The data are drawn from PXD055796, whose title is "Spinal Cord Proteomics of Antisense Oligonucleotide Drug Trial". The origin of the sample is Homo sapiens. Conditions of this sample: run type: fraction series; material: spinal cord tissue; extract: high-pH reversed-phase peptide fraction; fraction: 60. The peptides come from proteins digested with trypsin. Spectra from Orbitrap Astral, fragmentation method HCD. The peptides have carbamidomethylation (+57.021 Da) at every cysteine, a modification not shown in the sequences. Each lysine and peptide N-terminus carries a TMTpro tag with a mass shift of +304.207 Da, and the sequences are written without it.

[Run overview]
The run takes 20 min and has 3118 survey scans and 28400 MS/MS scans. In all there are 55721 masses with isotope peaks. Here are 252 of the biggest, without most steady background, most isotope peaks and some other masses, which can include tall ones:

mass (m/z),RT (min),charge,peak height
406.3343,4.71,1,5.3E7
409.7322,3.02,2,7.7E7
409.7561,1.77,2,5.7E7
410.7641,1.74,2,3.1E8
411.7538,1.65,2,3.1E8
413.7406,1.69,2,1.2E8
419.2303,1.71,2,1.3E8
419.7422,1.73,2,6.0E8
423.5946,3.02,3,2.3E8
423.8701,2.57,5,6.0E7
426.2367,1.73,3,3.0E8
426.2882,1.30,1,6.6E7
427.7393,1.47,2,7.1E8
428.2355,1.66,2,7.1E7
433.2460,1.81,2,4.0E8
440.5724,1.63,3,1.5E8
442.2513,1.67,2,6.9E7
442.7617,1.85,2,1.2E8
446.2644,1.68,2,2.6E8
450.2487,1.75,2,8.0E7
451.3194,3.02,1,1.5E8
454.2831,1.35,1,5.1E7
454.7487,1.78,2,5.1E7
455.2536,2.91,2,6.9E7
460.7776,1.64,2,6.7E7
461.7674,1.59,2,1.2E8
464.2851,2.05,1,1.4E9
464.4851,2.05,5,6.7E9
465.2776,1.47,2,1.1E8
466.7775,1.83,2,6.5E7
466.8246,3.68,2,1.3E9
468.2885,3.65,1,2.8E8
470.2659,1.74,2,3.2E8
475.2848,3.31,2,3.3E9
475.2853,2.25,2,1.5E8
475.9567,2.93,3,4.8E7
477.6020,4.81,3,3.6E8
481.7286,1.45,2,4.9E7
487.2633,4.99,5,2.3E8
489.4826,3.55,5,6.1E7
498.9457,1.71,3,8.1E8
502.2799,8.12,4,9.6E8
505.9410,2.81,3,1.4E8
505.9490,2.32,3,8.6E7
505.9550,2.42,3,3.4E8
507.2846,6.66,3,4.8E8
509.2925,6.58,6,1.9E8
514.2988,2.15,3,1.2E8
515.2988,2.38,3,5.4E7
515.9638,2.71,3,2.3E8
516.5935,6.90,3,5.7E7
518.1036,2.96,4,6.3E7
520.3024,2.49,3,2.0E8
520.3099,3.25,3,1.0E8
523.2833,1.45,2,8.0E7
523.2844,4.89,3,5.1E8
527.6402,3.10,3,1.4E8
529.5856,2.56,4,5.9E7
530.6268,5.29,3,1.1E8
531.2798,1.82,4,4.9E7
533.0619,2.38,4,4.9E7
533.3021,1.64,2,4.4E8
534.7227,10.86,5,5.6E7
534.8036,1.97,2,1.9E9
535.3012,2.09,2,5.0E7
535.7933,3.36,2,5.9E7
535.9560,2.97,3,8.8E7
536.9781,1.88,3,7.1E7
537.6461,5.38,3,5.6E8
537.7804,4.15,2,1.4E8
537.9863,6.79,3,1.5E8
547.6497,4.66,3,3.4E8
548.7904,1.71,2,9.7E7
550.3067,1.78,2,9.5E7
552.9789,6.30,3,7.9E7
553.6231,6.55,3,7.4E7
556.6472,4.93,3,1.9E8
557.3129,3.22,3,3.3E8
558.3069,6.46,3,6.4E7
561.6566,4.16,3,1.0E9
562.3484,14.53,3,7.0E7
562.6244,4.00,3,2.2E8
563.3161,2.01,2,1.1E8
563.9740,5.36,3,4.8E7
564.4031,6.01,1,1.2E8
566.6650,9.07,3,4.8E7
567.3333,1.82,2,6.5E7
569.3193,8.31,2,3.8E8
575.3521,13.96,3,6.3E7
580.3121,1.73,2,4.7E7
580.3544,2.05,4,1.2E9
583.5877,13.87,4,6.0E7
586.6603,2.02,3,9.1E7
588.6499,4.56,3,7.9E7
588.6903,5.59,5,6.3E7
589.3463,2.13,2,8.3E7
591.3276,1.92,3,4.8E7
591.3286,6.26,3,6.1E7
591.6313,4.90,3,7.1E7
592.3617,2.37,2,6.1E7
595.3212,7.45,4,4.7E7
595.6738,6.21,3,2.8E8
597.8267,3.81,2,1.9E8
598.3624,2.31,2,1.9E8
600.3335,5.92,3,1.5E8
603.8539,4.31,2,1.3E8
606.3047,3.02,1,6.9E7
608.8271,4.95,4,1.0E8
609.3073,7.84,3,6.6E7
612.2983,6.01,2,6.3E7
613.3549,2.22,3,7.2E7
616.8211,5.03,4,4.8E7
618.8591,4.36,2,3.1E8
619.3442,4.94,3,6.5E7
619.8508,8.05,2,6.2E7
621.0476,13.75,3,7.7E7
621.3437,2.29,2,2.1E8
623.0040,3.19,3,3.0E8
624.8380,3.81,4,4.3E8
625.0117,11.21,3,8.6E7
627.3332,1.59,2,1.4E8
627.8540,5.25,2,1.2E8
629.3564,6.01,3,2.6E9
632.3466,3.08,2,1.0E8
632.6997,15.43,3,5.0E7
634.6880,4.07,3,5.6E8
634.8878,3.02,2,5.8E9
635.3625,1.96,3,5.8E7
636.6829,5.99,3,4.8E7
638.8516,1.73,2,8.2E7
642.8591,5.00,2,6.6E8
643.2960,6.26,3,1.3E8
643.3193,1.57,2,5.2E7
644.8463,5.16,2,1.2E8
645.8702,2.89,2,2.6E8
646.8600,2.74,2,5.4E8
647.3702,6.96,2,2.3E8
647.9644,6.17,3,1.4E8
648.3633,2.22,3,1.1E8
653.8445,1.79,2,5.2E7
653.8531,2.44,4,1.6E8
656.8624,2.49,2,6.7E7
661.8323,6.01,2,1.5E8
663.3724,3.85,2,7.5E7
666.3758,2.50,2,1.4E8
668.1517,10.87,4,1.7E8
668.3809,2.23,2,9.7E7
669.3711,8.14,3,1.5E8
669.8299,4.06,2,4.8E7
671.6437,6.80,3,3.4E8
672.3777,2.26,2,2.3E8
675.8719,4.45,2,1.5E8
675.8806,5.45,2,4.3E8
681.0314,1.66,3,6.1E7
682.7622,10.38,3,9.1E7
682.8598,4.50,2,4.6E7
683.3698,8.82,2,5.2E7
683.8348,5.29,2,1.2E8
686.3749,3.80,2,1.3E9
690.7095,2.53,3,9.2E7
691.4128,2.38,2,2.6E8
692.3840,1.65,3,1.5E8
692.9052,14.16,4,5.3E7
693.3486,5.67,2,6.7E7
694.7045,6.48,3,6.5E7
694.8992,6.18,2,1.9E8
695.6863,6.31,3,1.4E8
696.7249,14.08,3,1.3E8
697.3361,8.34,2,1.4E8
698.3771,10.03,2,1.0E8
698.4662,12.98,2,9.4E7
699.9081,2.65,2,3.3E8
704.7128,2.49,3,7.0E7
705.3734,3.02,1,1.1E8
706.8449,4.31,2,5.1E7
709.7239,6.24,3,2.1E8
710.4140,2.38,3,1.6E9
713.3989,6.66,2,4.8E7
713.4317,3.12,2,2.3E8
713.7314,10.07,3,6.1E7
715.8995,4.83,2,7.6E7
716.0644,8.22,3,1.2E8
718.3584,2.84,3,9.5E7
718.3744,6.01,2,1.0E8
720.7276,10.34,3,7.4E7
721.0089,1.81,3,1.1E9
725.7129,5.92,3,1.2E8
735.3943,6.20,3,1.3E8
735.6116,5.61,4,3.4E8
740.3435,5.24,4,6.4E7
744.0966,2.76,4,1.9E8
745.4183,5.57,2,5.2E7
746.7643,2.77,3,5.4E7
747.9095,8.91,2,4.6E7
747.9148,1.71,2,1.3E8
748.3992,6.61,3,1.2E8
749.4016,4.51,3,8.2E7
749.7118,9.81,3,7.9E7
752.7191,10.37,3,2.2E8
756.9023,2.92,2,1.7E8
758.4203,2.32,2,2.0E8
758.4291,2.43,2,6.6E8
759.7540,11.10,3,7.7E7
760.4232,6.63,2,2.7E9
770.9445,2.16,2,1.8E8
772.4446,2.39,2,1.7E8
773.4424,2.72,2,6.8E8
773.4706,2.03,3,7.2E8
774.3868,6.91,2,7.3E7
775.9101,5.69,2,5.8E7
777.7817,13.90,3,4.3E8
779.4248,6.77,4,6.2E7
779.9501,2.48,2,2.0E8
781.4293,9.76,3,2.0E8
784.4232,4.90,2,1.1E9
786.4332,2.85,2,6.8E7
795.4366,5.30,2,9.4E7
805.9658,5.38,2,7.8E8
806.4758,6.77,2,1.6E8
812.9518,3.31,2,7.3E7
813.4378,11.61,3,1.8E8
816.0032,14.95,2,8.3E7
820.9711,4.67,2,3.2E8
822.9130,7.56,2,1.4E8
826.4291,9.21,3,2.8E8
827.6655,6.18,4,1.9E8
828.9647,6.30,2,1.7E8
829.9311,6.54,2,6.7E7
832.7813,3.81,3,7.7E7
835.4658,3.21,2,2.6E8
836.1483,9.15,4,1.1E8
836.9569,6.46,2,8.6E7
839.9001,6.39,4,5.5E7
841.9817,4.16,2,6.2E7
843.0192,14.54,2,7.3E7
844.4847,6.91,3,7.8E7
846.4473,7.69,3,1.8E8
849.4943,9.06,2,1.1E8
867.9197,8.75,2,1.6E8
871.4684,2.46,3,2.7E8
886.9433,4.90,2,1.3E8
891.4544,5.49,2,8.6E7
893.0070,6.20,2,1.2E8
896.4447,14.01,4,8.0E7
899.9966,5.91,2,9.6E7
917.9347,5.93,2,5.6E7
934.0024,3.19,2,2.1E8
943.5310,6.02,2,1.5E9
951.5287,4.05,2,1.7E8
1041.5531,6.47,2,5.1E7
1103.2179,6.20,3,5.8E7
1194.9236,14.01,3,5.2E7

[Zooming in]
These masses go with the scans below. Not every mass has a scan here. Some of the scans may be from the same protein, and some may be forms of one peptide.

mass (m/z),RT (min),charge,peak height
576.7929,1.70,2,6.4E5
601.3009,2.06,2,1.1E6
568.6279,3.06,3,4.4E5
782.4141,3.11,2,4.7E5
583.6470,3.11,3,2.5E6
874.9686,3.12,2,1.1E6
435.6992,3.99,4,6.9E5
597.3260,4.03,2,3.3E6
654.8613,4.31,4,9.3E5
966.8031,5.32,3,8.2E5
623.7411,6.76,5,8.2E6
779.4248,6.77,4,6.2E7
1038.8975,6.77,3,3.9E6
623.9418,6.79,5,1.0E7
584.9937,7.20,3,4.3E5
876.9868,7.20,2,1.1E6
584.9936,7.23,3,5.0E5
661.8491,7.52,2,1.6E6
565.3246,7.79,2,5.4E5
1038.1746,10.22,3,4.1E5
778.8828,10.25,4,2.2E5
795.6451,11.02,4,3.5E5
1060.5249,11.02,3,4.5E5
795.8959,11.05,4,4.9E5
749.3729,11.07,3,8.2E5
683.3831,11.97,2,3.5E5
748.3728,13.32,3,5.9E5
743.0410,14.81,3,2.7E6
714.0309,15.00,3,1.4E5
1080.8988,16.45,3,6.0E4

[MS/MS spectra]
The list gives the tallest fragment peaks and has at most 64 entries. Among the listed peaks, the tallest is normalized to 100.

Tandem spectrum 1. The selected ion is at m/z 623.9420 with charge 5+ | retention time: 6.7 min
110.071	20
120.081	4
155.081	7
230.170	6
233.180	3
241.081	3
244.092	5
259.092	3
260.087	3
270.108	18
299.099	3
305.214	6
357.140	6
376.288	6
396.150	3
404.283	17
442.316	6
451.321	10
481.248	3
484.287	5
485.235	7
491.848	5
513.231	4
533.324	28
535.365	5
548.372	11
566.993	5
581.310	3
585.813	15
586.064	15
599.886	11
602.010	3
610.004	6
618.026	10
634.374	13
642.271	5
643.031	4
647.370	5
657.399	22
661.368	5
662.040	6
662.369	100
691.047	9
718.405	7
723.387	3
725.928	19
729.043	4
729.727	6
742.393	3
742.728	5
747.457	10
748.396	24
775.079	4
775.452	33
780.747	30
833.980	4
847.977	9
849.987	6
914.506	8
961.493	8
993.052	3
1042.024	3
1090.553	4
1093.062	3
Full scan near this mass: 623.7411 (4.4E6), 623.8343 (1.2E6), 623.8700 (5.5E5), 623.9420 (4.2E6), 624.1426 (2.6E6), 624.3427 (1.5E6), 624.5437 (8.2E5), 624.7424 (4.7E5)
Proposed sequence: VEELPGDSGVEFTHDESVKK via the M+1 peak
Chance of being right: 0.99
Ion assignments: imm(H) (110.07), imm(F) (120.08), int(PG) (155.08), int(EE-H2O) (241.08), int(EE) (259.09), int(GDS) (260.09), int(PGD) (270.11), intact tag (305.21), int(PGDS) (357.14), a1+ (376.29), b1+ (404.28), y2++ (442.32), y1+ (451.32), y7+++ (484.29), y3++ (491.85), int(PGDSGV) (513.23), b2+ (533.32), y4++ (535.37), y9+++ (566.99), y5++ (599.89), y10+++ (610.00), a3+ (634.37), y11+++ (643.03), y6++ (657.40), y12+++ (662.04), b3+ (662.37), y13+++ (691.05), y7++ (725.93), a4+ (747.46), y15+++ (748.40), b4+ (775.45), y16+++ (780.75), y9++ (849.99), y10++ (914.51)

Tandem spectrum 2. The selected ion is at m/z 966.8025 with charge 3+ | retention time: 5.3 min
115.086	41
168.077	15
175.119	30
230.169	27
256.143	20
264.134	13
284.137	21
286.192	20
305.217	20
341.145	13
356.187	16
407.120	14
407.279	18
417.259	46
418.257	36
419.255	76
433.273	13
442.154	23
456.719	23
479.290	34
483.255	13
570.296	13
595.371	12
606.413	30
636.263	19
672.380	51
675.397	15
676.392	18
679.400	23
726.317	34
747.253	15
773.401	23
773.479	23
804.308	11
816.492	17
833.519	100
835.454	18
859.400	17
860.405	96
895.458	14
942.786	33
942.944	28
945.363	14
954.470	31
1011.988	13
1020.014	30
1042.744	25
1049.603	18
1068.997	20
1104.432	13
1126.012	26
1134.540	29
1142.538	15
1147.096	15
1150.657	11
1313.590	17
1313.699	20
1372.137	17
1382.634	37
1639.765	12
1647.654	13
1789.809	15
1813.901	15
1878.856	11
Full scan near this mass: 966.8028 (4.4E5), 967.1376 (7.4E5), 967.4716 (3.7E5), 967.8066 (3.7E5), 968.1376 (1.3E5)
Proposed sequence: NPDNDPQGPWCYTTDPEKR
Chance of being right: 0.99
Ion assignments: y1+ (175.12), intact tag (305.22), int(DPQ) (341.15), y4++ (417.26), b1+ (419.26), int(PDND) (442.15), y4-NH3+ (816.49), y4+ (833.52), b5+ (860.41), y14++ (1020.01), y6+ (1049.60), y15-NH3++ (1069.00), y16-NH3++ (1126.01), y16++ (1134.54), b8+ (1142.54), y7+ (1150.66), y8+ (1313.70), y12+ (1813.90)

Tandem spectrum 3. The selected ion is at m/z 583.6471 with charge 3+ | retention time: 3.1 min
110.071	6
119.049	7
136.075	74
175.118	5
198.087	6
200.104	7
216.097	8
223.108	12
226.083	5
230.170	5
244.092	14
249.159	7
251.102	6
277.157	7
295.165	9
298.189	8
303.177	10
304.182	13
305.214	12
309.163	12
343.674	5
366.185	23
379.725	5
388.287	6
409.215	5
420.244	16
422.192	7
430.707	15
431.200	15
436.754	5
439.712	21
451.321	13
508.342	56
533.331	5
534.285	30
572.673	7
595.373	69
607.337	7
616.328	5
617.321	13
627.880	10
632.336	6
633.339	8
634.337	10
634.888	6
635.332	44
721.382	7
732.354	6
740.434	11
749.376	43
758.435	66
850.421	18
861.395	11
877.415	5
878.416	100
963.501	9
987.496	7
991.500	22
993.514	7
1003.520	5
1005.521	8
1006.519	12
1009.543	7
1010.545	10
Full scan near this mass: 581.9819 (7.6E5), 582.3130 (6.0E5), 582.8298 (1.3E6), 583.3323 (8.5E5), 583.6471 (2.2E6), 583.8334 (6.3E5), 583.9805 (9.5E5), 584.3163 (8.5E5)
Proposed sequence: DNTNEIYSGK
Chance of being right: 0.99
Ion assignments: imm(Y) (136.08), int(NT-H2O) (198.09), int(NT) (216.10), int(YS-CO) (223.11), int(NE-H2O) (226.08), int(NE) (244.09), int(IY-CO) (249.16), int(YS) (251.10), int(IY) (277.16), y3++ (298.19), intact tag (305.21), y4++ (379.73), b1+ (420.24), y1+ (451.32), y2+ (508.34), b2+ (534.29), y3+ (595.37), a3+ (607.34), b3-H2O+ (617.32), b3+ (635.33), a4+ (721.38), b4-NH3+ (732.35), y4-H2O+ (740.43), b4+ (749.38), y4+ (758.44), a5+ (850.42), b5-NH3+ (861.40), b5+ (878.42), a6+ (963.50), b6+ (991.50)

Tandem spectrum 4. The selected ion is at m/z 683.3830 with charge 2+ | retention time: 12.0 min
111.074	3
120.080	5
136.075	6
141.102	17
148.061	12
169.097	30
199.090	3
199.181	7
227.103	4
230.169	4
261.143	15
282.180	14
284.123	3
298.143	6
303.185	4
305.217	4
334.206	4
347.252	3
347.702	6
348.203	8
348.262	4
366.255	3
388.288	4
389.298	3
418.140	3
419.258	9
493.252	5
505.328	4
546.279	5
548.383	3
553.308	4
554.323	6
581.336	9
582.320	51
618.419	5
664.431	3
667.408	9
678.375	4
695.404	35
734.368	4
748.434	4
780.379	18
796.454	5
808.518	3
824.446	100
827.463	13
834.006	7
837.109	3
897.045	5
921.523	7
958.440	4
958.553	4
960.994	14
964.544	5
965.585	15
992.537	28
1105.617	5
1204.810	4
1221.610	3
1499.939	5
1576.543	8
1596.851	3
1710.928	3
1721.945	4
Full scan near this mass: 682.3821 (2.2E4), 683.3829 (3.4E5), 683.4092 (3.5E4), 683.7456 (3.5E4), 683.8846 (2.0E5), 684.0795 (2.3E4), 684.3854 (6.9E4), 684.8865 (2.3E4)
Proposed sequence: NYLEPAILE
Chance of being right: 0.99
Ion assignments: imm(Y) (136.08), int(PA-CO) (141.10), y1+ (148.06), int(PA) (169.10), int(EP) (227.10), y2+ (261.14), int(PAI) (282.18), intact tag (305.22), b1+ (419.26), a2+ (554.32), b2+ (582.32), a3+ (667.41), b3-NH3+ (678.38), b3+ (695.40), a4+ (796.45), b4+ (824.45), a6+ (964.54), b6+ (992.54), b7+ (1105.62)

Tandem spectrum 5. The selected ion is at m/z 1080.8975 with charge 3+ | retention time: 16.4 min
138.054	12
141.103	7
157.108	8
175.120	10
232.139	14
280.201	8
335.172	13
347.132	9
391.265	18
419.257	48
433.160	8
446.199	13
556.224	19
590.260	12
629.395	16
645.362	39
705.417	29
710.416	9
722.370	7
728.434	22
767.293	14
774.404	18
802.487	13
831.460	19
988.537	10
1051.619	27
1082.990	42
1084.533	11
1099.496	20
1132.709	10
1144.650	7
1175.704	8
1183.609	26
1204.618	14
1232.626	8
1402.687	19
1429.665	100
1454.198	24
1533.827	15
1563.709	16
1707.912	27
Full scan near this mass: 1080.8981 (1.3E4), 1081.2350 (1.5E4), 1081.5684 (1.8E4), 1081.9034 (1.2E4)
Proposed sequence: NPLPPIDLADIEDLSEDTLTEATLQGR
Chance of being right: 0.90
Ion assignments: y1-H2O+ (157.11), y1+ (175.12), y2+ (232.14), a1+ (391.27), b1+ (419.26), int(SEDT) (433.16), b3+ (629.40), y6+ (645.36), y7+ (774.40), y9+ (988.54), b7+ (1051.62), y11+ (1204.62), y13-H2O+ (1402.69), b13+ (1707.91)

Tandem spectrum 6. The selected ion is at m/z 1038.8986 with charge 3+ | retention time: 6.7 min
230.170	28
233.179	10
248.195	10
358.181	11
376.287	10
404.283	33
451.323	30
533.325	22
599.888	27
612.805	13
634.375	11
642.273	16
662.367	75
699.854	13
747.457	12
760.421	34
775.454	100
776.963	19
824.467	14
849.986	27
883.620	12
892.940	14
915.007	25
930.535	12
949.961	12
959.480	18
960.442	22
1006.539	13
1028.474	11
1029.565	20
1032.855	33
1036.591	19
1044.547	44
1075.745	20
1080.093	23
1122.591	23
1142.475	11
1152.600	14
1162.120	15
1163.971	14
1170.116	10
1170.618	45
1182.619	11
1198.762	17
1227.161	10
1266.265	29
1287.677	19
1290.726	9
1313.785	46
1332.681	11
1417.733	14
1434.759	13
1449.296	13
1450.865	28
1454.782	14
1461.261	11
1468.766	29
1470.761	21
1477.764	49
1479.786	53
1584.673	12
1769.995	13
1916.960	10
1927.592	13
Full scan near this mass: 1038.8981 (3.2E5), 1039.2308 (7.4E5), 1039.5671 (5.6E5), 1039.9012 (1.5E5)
Proposed sequence: VEELPGDSGVEFTHDESVKK
Chance of being right: 0.99
Ion assignments: a1+ (376.29), b1+ (404.28), y1+ (451.32), b2+ (533.33), y5++ (599.89), a3+ (634.38), b3+ (662.37), a4+ (747.46), b4+ (775.45), y9++ (849.99), y2+ (883.62), b15-H2O++ (949.96), b7+ (1044.55), y16-NH3++ (1162.12), y16++ (1170.62), y5+ (1198.76), y17++ (1227.16), b10+ (1287.68), y6+ (1313.79), b19++ (1332.68), y7+ (1450.87)

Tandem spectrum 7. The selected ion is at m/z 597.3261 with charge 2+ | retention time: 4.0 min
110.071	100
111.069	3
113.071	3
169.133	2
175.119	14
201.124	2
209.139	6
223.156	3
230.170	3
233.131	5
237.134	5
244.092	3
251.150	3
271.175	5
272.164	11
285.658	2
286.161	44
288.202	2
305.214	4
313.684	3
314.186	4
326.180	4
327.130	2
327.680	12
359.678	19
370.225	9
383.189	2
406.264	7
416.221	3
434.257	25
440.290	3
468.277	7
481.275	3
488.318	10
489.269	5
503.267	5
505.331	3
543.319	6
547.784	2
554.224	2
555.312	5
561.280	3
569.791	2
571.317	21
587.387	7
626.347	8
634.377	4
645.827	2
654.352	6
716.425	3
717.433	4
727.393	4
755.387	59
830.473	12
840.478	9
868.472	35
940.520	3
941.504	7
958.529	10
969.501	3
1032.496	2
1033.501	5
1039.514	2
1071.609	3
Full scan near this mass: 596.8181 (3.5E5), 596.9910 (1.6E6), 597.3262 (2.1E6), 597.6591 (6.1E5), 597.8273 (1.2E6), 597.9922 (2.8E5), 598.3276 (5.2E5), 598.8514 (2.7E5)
Proposed sequence: YSAELHVA
Chance of being right: 0.98
Ion assignments: imm(H) (110.07), intact tag (305.21), y3+ (326.18), b1+ (468.28), b6++ (503.27), b2+ (555.31), b3+ (626.35), a4+ (727.39), b4+ (755.39), a5+ (840.48), b5+ (868.47)

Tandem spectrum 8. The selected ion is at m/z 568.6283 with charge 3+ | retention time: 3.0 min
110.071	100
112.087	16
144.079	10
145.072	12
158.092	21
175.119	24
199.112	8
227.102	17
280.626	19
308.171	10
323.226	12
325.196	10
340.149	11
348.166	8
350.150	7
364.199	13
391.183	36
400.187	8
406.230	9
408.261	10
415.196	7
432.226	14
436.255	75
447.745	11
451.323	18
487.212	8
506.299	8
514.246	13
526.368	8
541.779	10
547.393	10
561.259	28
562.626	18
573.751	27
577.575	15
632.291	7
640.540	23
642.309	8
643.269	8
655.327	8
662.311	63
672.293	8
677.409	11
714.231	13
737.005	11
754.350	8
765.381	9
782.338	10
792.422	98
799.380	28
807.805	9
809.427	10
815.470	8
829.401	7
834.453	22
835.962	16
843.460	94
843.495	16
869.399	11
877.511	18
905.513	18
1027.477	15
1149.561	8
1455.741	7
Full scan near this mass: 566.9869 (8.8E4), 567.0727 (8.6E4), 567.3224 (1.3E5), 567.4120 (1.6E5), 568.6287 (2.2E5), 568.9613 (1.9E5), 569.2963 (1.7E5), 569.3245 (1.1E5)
Proposed sequence: MLQDLHTEQER
Chance of being right: 0.99
Ion assignments: imm(H) (110.07), imm(R-NH3) (112.09), y1-NH3+ (158.09), y1+ (175.12), y6-H2O++ (391.18), y6++ (400.19), a1+ (408.26), y3-NH3+ (415.20), y3+ (432.23), b1+ (436.26), y8++ (514.25), y4+ (561.26), prec-H2O+++ (562.63), y5+ (662.31), b3+ (677.41), b10++ (765.38), y6-NH3+ (782.34), b4+ (792.42), y6+ (799.38), a5+ (877.51), b5+ (905.51), y8+ (1027.48)

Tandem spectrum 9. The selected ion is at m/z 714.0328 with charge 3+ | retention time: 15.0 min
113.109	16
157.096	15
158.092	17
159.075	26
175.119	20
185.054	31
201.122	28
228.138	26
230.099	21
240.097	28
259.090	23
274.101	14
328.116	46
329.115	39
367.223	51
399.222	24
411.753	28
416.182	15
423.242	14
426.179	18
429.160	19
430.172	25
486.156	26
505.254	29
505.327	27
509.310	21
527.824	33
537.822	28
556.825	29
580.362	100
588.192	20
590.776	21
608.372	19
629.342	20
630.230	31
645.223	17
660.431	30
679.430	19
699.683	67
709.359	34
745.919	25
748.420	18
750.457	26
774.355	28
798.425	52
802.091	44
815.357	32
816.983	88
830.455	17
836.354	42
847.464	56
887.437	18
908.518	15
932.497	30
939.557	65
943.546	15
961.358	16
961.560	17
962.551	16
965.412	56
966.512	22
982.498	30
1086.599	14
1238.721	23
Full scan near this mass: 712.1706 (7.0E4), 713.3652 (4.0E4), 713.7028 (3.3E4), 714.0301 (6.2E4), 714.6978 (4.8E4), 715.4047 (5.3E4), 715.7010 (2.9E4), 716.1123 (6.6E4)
Proposed sequence: SLLDDLLTESEDMAQR
Chance of being right: 0.70
Next best: another sequence or form 0.30
Ion assignments: y1-NH3+ (158.09), y1+ (175.12), y4+ (505.25), b2+ (505.33), b5-H2O+ (830.46), y7+ (836.35), b6-H2O+ (943.55), b6+ (961.56)

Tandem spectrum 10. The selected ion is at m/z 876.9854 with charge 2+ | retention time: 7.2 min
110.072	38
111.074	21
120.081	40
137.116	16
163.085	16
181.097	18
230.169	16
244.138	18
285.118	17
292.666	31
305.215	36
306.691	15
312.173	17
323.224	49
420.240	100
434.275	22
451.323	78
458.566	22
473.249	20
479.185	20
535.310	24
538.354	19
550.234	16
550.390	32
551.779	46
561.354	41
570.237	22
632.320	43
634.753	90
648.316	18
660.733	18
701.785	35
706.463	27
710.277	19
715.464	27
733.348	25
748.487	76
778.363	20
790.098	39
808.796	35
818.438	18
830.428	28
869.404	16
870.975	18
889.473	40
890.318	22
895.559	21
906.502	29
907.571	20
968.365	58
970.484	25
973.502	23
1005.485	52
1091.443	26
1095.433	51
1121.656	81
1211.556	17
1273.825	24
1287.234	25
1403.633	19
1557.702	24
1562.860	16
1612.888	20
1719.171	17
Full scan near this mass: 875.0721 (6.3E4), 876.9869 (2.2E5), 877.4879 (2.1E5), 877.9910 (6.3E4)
Proposed sequence: DPDPEFPTVK
Chance of being right: 0.99
Ion assignments: imm(F) (120.08), intact tag (305.22), b1+ (420.24), y1+ (451.32), y2+ (550.39), b3+ (632.32), y4+ (748.49), y5+ (895.56), b6+ (1005.49), y7+ (1121.66)

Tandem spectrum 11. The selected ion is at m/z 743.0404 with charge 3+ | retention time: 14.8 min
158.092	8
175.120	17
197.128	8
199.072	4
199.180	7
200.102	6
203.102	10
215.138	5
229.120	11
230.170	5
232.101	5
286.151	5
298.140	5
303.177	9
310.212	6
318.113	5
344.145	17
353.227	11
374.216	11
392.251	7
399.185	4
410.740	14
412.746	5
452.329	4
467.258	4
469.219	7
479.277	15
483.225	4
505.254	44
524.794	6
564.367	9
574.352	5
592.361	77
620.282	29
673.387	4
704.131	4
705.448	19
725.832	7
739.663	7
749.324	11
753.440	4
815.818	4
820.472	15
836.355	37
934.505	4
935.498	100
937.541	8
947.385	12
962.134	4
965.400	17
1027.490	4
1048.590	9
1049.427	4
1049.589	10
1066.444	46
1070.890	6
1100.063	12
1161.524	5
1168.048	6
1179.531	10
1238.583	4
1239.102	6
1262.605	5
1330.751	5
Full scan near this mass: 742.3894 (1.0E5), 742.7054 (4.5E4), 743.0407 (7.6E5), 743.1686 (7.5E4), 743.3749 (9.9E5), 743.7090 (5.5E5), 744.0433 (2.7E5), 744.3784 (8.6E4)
Proposed sequence: SSLLDDLLTESEDMAQR
Chance of being right: 0.99
Ion assignments: y1-NH3+ (158.09), y1+ (175.12), int(LT-H2O) (197.13), int(AQ) (200.10), int(LT) (215.14), int(LD) (229.12), y2-NH3+ (286.15), y2+ (303.18), int(DMA) (318.11), int(LDD) (344.15), y3+ (374.22), b1+ (392.25), b2+ (479.28), y4+ (505.25), a3+ (564.37), b3-H2O+ (574.35), b3+ (592.36), y5+ (620.28), b4+ (705.45), y6+ (749.32), b5+ (820.47), y7+ (836.36), b6+ (935.50), y8-H2O+ (947.39), y8+ (965.40), b7+ (1048.59), y9-NH3+ (1049.43), b7+ iso1 (1049.59), y9+ (1066.44), y10-H2O+ (1161.52), y10+ (1179.53)

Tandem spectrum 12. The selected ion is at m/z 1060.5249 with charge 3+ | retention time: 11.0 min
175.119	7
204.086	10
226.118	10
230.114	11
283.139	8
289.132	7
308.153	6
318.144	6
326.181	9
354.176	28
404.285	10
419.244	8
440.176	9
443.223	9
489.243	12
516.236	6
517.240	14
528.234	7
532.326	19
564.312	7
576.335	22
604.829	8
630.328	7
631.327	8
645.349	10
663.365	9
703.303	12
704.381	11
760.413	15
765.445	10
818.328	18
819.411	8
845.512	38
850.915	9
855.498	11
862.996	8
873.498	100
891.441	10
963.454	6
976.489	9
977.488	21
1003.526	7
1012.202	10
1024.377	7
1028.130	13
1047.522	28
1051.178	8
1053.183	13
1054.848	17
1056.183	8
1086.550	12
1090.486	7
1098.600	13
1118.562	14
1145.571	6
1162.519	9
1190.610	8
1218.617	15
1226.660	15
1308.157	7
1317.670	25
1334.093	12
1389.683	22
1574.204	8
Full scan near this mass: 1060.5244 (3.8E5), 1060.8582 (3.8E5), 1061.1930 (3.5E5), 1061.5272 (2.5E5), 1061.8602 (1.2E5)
Proposed sequence: VGDSPIPGAGAYADDTAGAAAATGNGDILMR
Chance of being right: 0.99
Ion assignments: y1+ (175.12), int(PGA) (226.12), int(TAG) (230.11), int(PGAG) (283.14), y2-NH3+ (289.13), int(PGAGA) (354.18), b1+ (404.29), y3+ (419.24), int(PGAGAY) (517.24), y4+ (532.33), b3+ (576.34), y5-NH3+ (630.33), b4-H2O+ (645.35), b4+ (663.37), y6+ (704.38), b5+ (760.41), b6-H2O+ (855.50), b6+ (873.50), y9+ (976.49), y10+ (1047.52), prec-NH3+++ (1054.85), b9+ (1098.60), y11+ (1118.56), b11+ (1226.66), y14+ (1317.67)

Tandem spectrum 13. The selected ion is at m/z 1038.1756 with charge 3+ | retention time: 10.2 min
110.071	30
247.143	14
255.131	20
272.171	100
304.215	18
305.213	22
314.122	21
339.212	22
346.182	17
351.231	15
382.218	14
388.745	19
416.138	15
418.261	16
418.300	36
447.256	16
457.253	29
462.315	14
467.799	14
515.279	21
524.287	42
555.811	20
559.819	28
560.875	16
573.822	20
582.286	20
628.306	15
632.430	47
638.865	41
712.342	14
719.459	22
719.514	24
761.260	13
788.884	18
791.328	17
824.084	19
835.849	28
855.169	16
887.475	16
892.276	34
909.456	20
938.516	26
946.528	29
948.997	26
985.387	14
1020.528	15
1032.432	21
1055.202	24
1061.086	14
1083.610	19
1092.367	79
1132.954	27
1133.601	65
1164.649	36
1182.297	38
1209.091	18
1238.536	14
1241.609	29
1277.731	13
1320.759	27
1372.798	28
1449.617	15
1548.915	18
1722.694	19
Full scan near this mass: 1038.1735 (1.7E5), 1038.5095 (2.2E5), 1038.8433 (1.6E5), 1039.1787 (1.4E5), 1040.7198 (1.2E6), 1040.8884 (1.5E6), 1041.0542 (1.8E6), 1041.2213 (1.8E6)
Proposed sequence: LTLSGSDSVILGDTTTSGASDEEDGQPR
Chance of being right: 0.90
Ion assignments: y2+ (272.17), intact tag (305.21), y3-H2O+ (382.22), b1+ (418.30), y4+ (457.25), b3+ (632.43), b4+ (719.46), y9+ (1032.43), b9+ (1164.65), b10+ (1277.73), b11-H2O+ (1372.80), y14+ (1449.62), y17+ (1722.69)

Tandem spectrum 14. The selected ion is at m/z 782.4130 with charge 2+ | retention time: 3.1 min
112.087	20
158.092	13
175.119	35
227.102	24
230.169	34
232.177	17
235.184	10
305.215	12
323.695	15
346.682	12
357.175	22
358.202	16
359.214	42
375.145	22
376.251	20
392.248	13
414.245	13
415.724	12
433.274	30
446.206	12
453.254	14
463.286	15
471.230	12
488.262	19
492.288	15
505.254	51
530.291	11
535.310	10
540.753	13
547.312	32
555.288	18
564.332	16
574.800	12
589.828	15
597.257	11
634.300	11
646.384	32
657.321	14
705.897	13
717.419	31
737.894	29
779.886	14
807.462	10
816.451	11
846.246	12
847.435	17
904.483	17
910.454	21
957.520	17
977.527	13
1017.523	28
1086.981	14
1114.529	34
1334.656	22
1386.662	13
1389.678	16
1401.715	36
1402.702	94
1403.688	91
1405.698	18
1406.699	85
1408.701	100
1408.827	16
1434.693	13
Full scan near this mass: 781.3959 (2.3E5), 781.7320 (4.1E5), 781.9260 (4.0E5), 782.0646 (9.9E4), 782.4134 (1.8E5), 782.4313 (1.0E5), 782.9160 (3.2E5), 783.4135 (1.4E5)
Proposed sequence: QNVAVNELCGR
Chance of being right: 0.85
Next best: another sequence or form 0.15
Ion assignments: imm(R-NH3) (112.09), y1-NH3+ (158.09), y1+ (175.12), intact tag (305.22), int(NEL) (357.18), y3-NH3+ (375.15), b1+ (433.27), y4+ (505.25), b2-NH3+ (530.29), b2+ (547.31), y5+ (634.30), b3+ (646.38), b4+ (717.42), y9+ (1017.52), y10-NH3+ (1114.53)

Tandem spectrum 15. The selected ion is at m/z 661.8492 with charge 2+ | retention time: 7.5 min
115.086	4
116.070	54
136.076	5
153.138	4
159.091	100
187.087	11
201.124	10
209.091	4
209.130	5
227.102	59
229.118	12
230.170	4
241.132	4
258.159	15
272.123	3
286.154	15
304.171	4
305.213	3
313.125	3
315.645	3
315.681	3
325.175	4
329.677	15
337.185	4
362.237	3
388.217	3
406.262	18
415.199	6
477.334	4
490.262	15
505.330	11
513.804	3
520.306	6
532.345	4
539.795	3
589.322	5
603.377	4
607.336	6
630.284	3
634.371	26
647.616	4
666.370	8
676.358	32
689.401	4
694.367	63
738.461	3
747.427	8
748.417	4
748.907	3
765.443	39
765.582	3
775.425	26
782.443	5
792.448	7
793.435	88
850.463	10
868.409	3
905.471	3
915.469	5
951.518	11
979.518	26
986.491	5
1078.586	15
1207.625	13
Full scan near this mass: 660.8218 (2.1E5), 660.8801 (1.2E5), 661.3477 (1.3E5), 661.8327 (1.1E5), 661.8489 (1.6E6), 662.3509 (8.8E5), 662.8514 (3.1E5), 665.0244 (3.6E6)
Proposed sequence: TNSSVWVEP
Chance of being right: 0.99
Ion assignments: y1+ (116.07), imm(W) (159.09), int(VE-CO) (201.12), y2-H2O+ (227.10), int(VE) (229.12), int(VW-CO) (258.16), int(VW) (286.15), intact tag (305.21), b1+ (406.26), int(WVE) (415.20), b2+ (520.31), b3-H2O+ (589.32), b3+ (607.34), a4+ (666.37), b4-H2O+ (676.36), b4+ (694.37), a5+ (765.44), b5-H2O+ (775.43), b5+ (793.44), a6+ (951.52), b6+ (979.52), b7+ (1078.59), b8+ (1207.63)

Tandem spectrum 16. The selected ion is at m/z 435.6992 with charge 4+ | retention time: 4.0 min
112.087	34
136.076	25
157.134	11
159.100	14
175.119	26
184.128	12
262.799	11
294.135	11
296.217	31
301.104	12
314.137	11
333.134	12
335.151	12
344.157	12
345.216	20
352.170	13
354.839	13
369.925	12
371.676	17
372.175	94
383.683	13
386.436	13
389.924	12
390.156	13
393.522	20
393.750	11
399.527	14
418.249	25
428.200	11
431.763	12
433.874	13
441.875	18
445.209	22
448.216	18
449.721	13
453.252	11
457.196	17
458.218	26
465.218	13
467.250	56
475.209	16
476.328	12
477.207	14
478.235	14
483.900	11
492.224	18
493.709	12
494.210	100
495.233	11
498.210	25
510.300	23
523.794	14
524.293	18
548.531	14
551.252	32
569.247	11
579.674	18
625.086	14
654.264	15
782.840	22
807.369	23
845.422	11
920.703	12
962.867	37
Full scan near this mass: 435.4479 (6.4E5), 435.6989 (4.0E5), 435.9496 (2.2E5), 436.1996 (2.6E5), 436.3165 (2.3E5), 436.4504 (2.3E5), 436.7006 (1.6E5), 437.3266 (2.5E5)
Proposed sequence: no peptide assigned

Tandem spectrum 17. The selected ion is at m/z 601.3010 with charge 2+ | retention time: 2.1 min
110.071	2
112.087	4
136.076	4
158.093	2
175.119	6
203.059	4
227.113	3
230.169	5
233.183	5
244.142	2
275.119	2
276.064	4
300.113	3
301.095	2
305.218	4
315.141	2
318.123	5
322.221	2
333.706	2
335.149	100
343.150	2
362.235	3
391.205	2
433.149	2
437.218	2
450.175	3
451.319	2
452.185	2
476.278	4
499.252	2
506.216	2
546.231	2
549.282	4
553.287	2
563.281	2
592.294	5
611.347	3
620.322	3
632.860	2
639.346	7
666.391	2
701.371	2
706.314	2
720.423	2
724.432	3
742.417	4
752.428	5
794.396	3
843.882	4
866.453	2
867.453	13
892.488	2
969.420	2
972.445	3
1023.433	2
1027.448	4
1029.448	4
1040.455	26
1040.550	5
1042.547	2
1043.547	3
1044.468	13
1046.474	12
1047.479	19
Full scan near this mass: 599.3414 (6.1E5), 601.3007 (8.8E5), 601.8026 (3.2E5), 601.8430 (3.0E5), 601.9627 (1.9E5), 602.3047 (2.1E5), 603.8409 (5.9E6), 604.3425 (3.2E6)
Proposed sequence: GNYLDCR
Chance of being right: 0.99
Ion assignments: imm(R-NH3) (112.09), imm(Y) (136.08), y1-NH3+ (158.09), y1+ (175.12), int(DC) (276.06), y2-NH3+ (318.12), y2+ (335.15), b1+ (362.24), y3-NH3+ (433.15), y3+ (450.18), b2+ (476.28), y4-NH3+ (546.23), prec-H2O++ (592.29), a3+ (611.35), b3+ (639.35), a4+ (724.43), b4+ (752.43), b5+ (867.45)

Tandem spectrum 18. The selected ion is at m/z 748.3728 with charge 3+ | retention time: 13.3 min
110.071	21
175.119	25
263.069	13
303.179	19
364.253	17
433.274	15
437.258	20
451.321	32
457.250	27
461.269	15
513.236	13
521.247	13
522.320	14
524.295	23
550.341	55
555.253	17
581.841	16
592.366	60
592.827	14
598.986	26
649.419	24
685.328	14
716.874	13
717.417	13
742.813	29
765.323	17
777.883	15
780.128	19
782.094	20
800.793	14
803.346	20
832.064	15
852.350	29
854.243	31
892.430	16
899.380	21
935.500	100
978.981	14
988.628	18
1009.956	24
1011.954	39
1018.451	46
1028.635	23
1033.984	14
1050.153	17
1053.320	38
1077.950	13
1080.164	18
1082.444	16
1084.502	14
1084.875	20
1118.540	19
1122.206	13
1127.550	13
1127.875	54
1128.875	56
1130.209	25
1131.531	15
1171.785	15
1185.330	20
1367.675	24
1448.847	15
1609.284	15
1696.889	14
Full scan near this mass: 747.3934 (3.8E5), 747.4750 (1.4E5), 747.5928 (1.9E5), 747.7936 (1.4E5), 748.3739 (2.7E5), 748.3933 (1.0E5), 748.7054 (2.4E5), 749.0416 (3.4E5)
Relative to scan 11, the neutral mass is about 16.00 Da heavier. Recurring here: that scan's b3+, b6+, y1+ and y2+. Shifted by that mass: that scan's y4+ to 521.25, y6+ to 765.32, y7+ to 852.35, y9+ to 1082.44.
Proposed sequence: SSLLDDLLTESEDM[Oxidation]AQR
Chance of being right: 0.99
Ion assignments: y1+ (175.12), y2+ (303.18), a1+ (364.25), y4-CH4SO+ (457.25), b2-H2O+ (461.27), y4+ (521.25), b3+ (592.37), y6+ (765.32), y7+ (852.35), b6+ (935.50), y9-CH4SO+ (1018.45), y9+ (1082.44), y10-CH4SO+ (1131.53)

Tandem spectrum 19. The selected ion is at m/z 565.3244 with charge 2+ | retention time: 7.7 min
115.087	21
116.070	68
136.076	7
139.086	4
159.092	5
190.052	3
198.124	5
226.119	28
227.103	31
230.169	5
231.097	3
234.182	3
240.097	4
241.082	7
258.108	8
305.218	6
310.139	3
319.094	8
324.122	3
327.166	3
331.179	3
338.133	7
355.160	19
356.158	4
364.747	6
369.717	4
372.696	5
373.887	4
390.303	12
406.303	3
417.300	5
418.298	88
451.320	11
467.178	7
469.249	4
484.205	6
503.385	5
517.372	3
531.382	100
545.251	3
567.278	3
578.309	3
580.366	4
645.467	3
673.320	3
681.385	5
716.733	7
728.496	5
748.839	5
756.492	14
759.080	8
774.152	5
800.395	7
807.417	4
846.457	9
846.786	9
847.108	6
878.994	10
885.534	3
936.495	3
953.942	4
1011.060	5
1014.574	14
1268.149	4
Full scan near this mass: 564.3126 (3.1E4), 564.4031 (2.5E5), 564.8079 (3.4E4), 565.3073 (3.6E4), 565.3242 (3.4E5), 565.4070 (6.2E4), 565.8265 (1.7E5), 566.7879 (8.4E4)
Proposed sequence: LLPQEEP
Chance of being right: 0.95
Ion assignments: y1+ (116.07), int(PQ-CO) (198.12), int(PQ) (226.12), y2-H2O+ (227.10), int(QE-H2O) (240.10), int(QE) (258.11), int(PQE) (355.16), a1+ (390.30), b1+ (418.30), y4-H2O+ (484.21), a2+ (503.39), b2+ (531.38), a4+ (728.50), b4+ (756.49), b5+ (885.53), b6+ (1014.57)

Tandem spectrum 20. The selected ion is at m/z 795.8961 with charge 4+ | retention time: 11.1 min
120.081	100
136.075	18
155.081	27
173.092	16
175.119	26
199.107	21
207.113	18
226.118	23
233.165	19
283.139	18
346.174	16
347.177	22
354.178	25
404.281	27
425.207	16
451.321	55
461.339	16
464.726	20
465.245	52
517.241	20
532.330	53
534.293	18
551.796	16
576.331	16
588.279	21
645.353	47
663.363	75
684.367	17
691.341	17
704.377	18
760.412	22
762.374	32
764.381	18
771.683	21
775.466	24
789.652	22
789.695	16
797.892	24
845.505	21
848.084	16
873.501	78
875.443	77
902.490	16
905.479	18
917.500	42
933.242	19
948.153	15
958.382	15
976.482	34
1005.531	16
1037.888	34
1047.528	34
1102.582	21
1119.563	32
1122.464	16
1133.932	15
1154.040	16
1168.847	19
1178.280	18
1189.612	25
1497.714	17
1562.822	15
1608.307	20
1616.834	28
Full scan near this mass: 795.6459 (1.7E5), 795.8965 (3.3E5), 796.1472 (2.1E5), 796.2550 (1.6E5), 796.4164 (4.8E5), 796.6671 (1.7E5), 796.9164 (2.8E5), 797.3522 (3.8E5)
Proposed sequence: VGDSPIPGAGAYADDTAGAAAATGNGDILMR via the M+1 peak
Chance of being right: 0.90
Ion assignments: imm(Y) (136.08), y1+ (175.12), int(PGA) (226.12), int(PGAG) (283.14), int(PGAGA) (354.18), b1+ (404.28), int(PGAGAY) (517.24), y4+ (532.33), b3+ (576.33), b4-H2O+ (645.35), b4+ (663.36), y6+ (704.38), b5+ (760.41), a6+ (845.51), b6+ (873.50), y8+ (875.44), y9+ (976.48), y10+ (1047.53), y25++ (1154.04), y12+ (1189.61)

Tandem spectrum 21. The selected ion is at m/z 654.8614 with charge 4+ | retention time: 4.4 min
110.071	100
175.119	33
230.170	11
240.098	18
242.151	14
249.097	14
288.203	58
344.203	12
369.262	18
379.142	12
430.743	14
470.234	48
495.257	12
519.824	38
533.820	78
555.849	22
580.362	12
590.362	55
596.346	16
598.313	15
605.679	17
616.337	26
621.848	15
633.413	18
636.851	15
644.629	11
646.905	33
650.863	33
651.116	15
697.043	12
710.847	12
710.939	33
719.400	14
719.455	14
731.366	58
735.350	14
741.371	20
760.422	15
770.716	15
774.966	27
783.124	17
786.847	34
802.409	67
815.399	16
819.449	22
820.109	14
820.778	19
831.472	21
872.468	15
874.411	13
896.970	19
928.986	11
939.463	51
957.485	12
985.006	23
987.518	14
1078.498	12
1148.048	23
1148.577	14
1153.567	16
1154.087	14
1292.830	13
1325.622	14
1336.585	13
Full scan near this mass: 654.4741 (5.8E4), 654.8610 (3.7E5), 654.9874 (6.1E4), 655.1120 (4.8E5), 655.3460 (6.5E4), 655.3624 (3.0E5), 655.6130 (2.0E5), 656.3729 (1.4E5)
Proposed sequence: KAEELIQQEHADQAEIR
Chance of being right: 0.99
Ion assignments: imm(H) (110.07), y1+ (175.12), int(IQ) (242.15), y2+ (288.20), b1++ (369.26), y8++ (470.23), b4++ (533.82), b5++ (590.36), b10+++ (605.68), y5+ (616.34), b6++ (646.91), y12-NH3++ (710.85), b7++ (710.94), y6+ (731.37), b8++ (774.97), y7+ (802.41), y8+ (939.46)

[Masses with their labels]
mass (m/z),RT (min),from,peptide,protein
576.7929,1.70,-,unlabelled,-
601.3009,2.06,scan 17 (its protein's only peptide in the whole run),GNYLDCR,PRSS23 (rests on one peptide)
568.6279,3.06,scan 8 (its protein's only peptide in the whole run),MLQDLHTEQER,SHROOM1 (rests on one peptide)
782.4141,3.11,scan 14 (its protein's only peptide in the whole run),QNVAVNELCGR,ZYX (rests on one peptide)
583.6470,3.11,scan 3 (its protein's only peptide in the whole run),DNTNEIYSGK,ITGB1 (rests on one peptide)
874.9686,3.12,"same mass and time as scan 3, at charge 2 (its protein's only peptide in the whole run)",DNTNEIYSGK,ITGB1 (rests on one peptide)
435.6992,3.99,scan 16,unlabelled,-
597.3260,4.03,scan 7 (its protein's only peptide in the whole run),YSAELHVA,CA1 (rests on one peptide)
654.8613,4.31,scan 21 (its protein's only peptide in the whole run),KAEELIQQEHADQAEIR,IFIT2 (rests on one peptide)
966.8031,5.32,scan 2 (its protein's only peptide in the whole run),NPDNDPQGPWCYTTDPEKR,PLG (rests on one peptide)
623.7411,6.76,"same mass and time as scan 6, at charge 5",VEELPGDSGVEFTHDESVKK,FBXO2
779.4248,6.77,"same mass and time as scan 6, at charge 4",VEELPGDSGVEFTHDESVKK,FBXO2
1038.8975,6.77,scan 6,VEELPGDSGVEFTHDESVKK,FBXO2
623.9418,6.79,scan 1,VEELPGDSGVEFTHDESVKK via the M+1 peak,FBXO2
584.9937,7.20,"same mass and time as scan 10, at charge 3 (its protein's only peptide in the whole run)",DPDPEFPTVK,PGM2 (rests on one peptide)
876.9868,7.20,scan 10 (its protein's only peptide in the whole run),DPDPEFPTVK,PGM2 (rests on one peptide)
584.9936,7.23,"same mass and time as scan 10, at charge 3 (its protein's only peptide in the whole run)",DPDPEFPTVK,PGM2 (rests on one peptide)
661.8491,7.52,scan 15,TNSSVWVEP,FBXO2
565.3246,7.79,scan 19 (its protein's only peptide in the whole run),LLPQEEP,ABCA8 (rests on one peptide)
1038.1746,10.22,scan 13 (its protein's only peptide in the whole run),LTLSGSDSVILGDTTTSGASDEEDGQPR,SERINC3 (rests on one peptide)
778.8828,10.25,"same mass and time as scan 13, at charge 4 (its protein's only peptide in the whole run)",LTLSGSDSVILGDTTTSGASDEEDGQPR,SERINC3 (rests on one peptide)
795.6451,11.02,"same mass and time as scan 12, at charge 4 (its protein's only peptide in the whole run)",VGDSPIPGAGAYADDTAGAAAATGNGDILMR,AGA (rests on one peptide)
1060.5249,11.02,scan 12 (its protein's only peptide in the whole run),VGDSPIPGAGAYADDTAGAAAATGNGDILMR,AGA (rests on one peptide)
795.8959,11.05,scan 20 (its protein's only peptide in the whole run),VGDSPIPGAGAYADDTAGAAAATGNGDILMR via the M+1 peak,AGA (rests on one peptide)
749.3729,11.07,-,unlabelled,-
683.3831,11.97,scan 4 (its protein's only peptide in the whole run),NYLEPAILE,ATP2A2 (rests on one peptide)
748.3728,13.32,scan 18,SSLLDDLLTESEDM[Oxidation]AQR,DNM1L
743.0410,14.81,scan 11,SSLLDDLLTESEDMAQR,DNM1L
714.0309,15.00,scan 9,SLLDDLLTESEDMAQR (uncertain),"DNM1L, if the peptide is right"
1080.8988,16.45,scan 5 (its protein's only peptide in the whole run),NPLPPIDLADIEDLSEDTLTEATLQGR,C9orf40 (rests on one peptide)

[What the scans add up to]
- Scans 1, 6 and 15: 2 peptides of F-box only protein 2 (FBXO2, Q9UK22). These scans cover residues 148-167 and 288-296 of its 296 residues.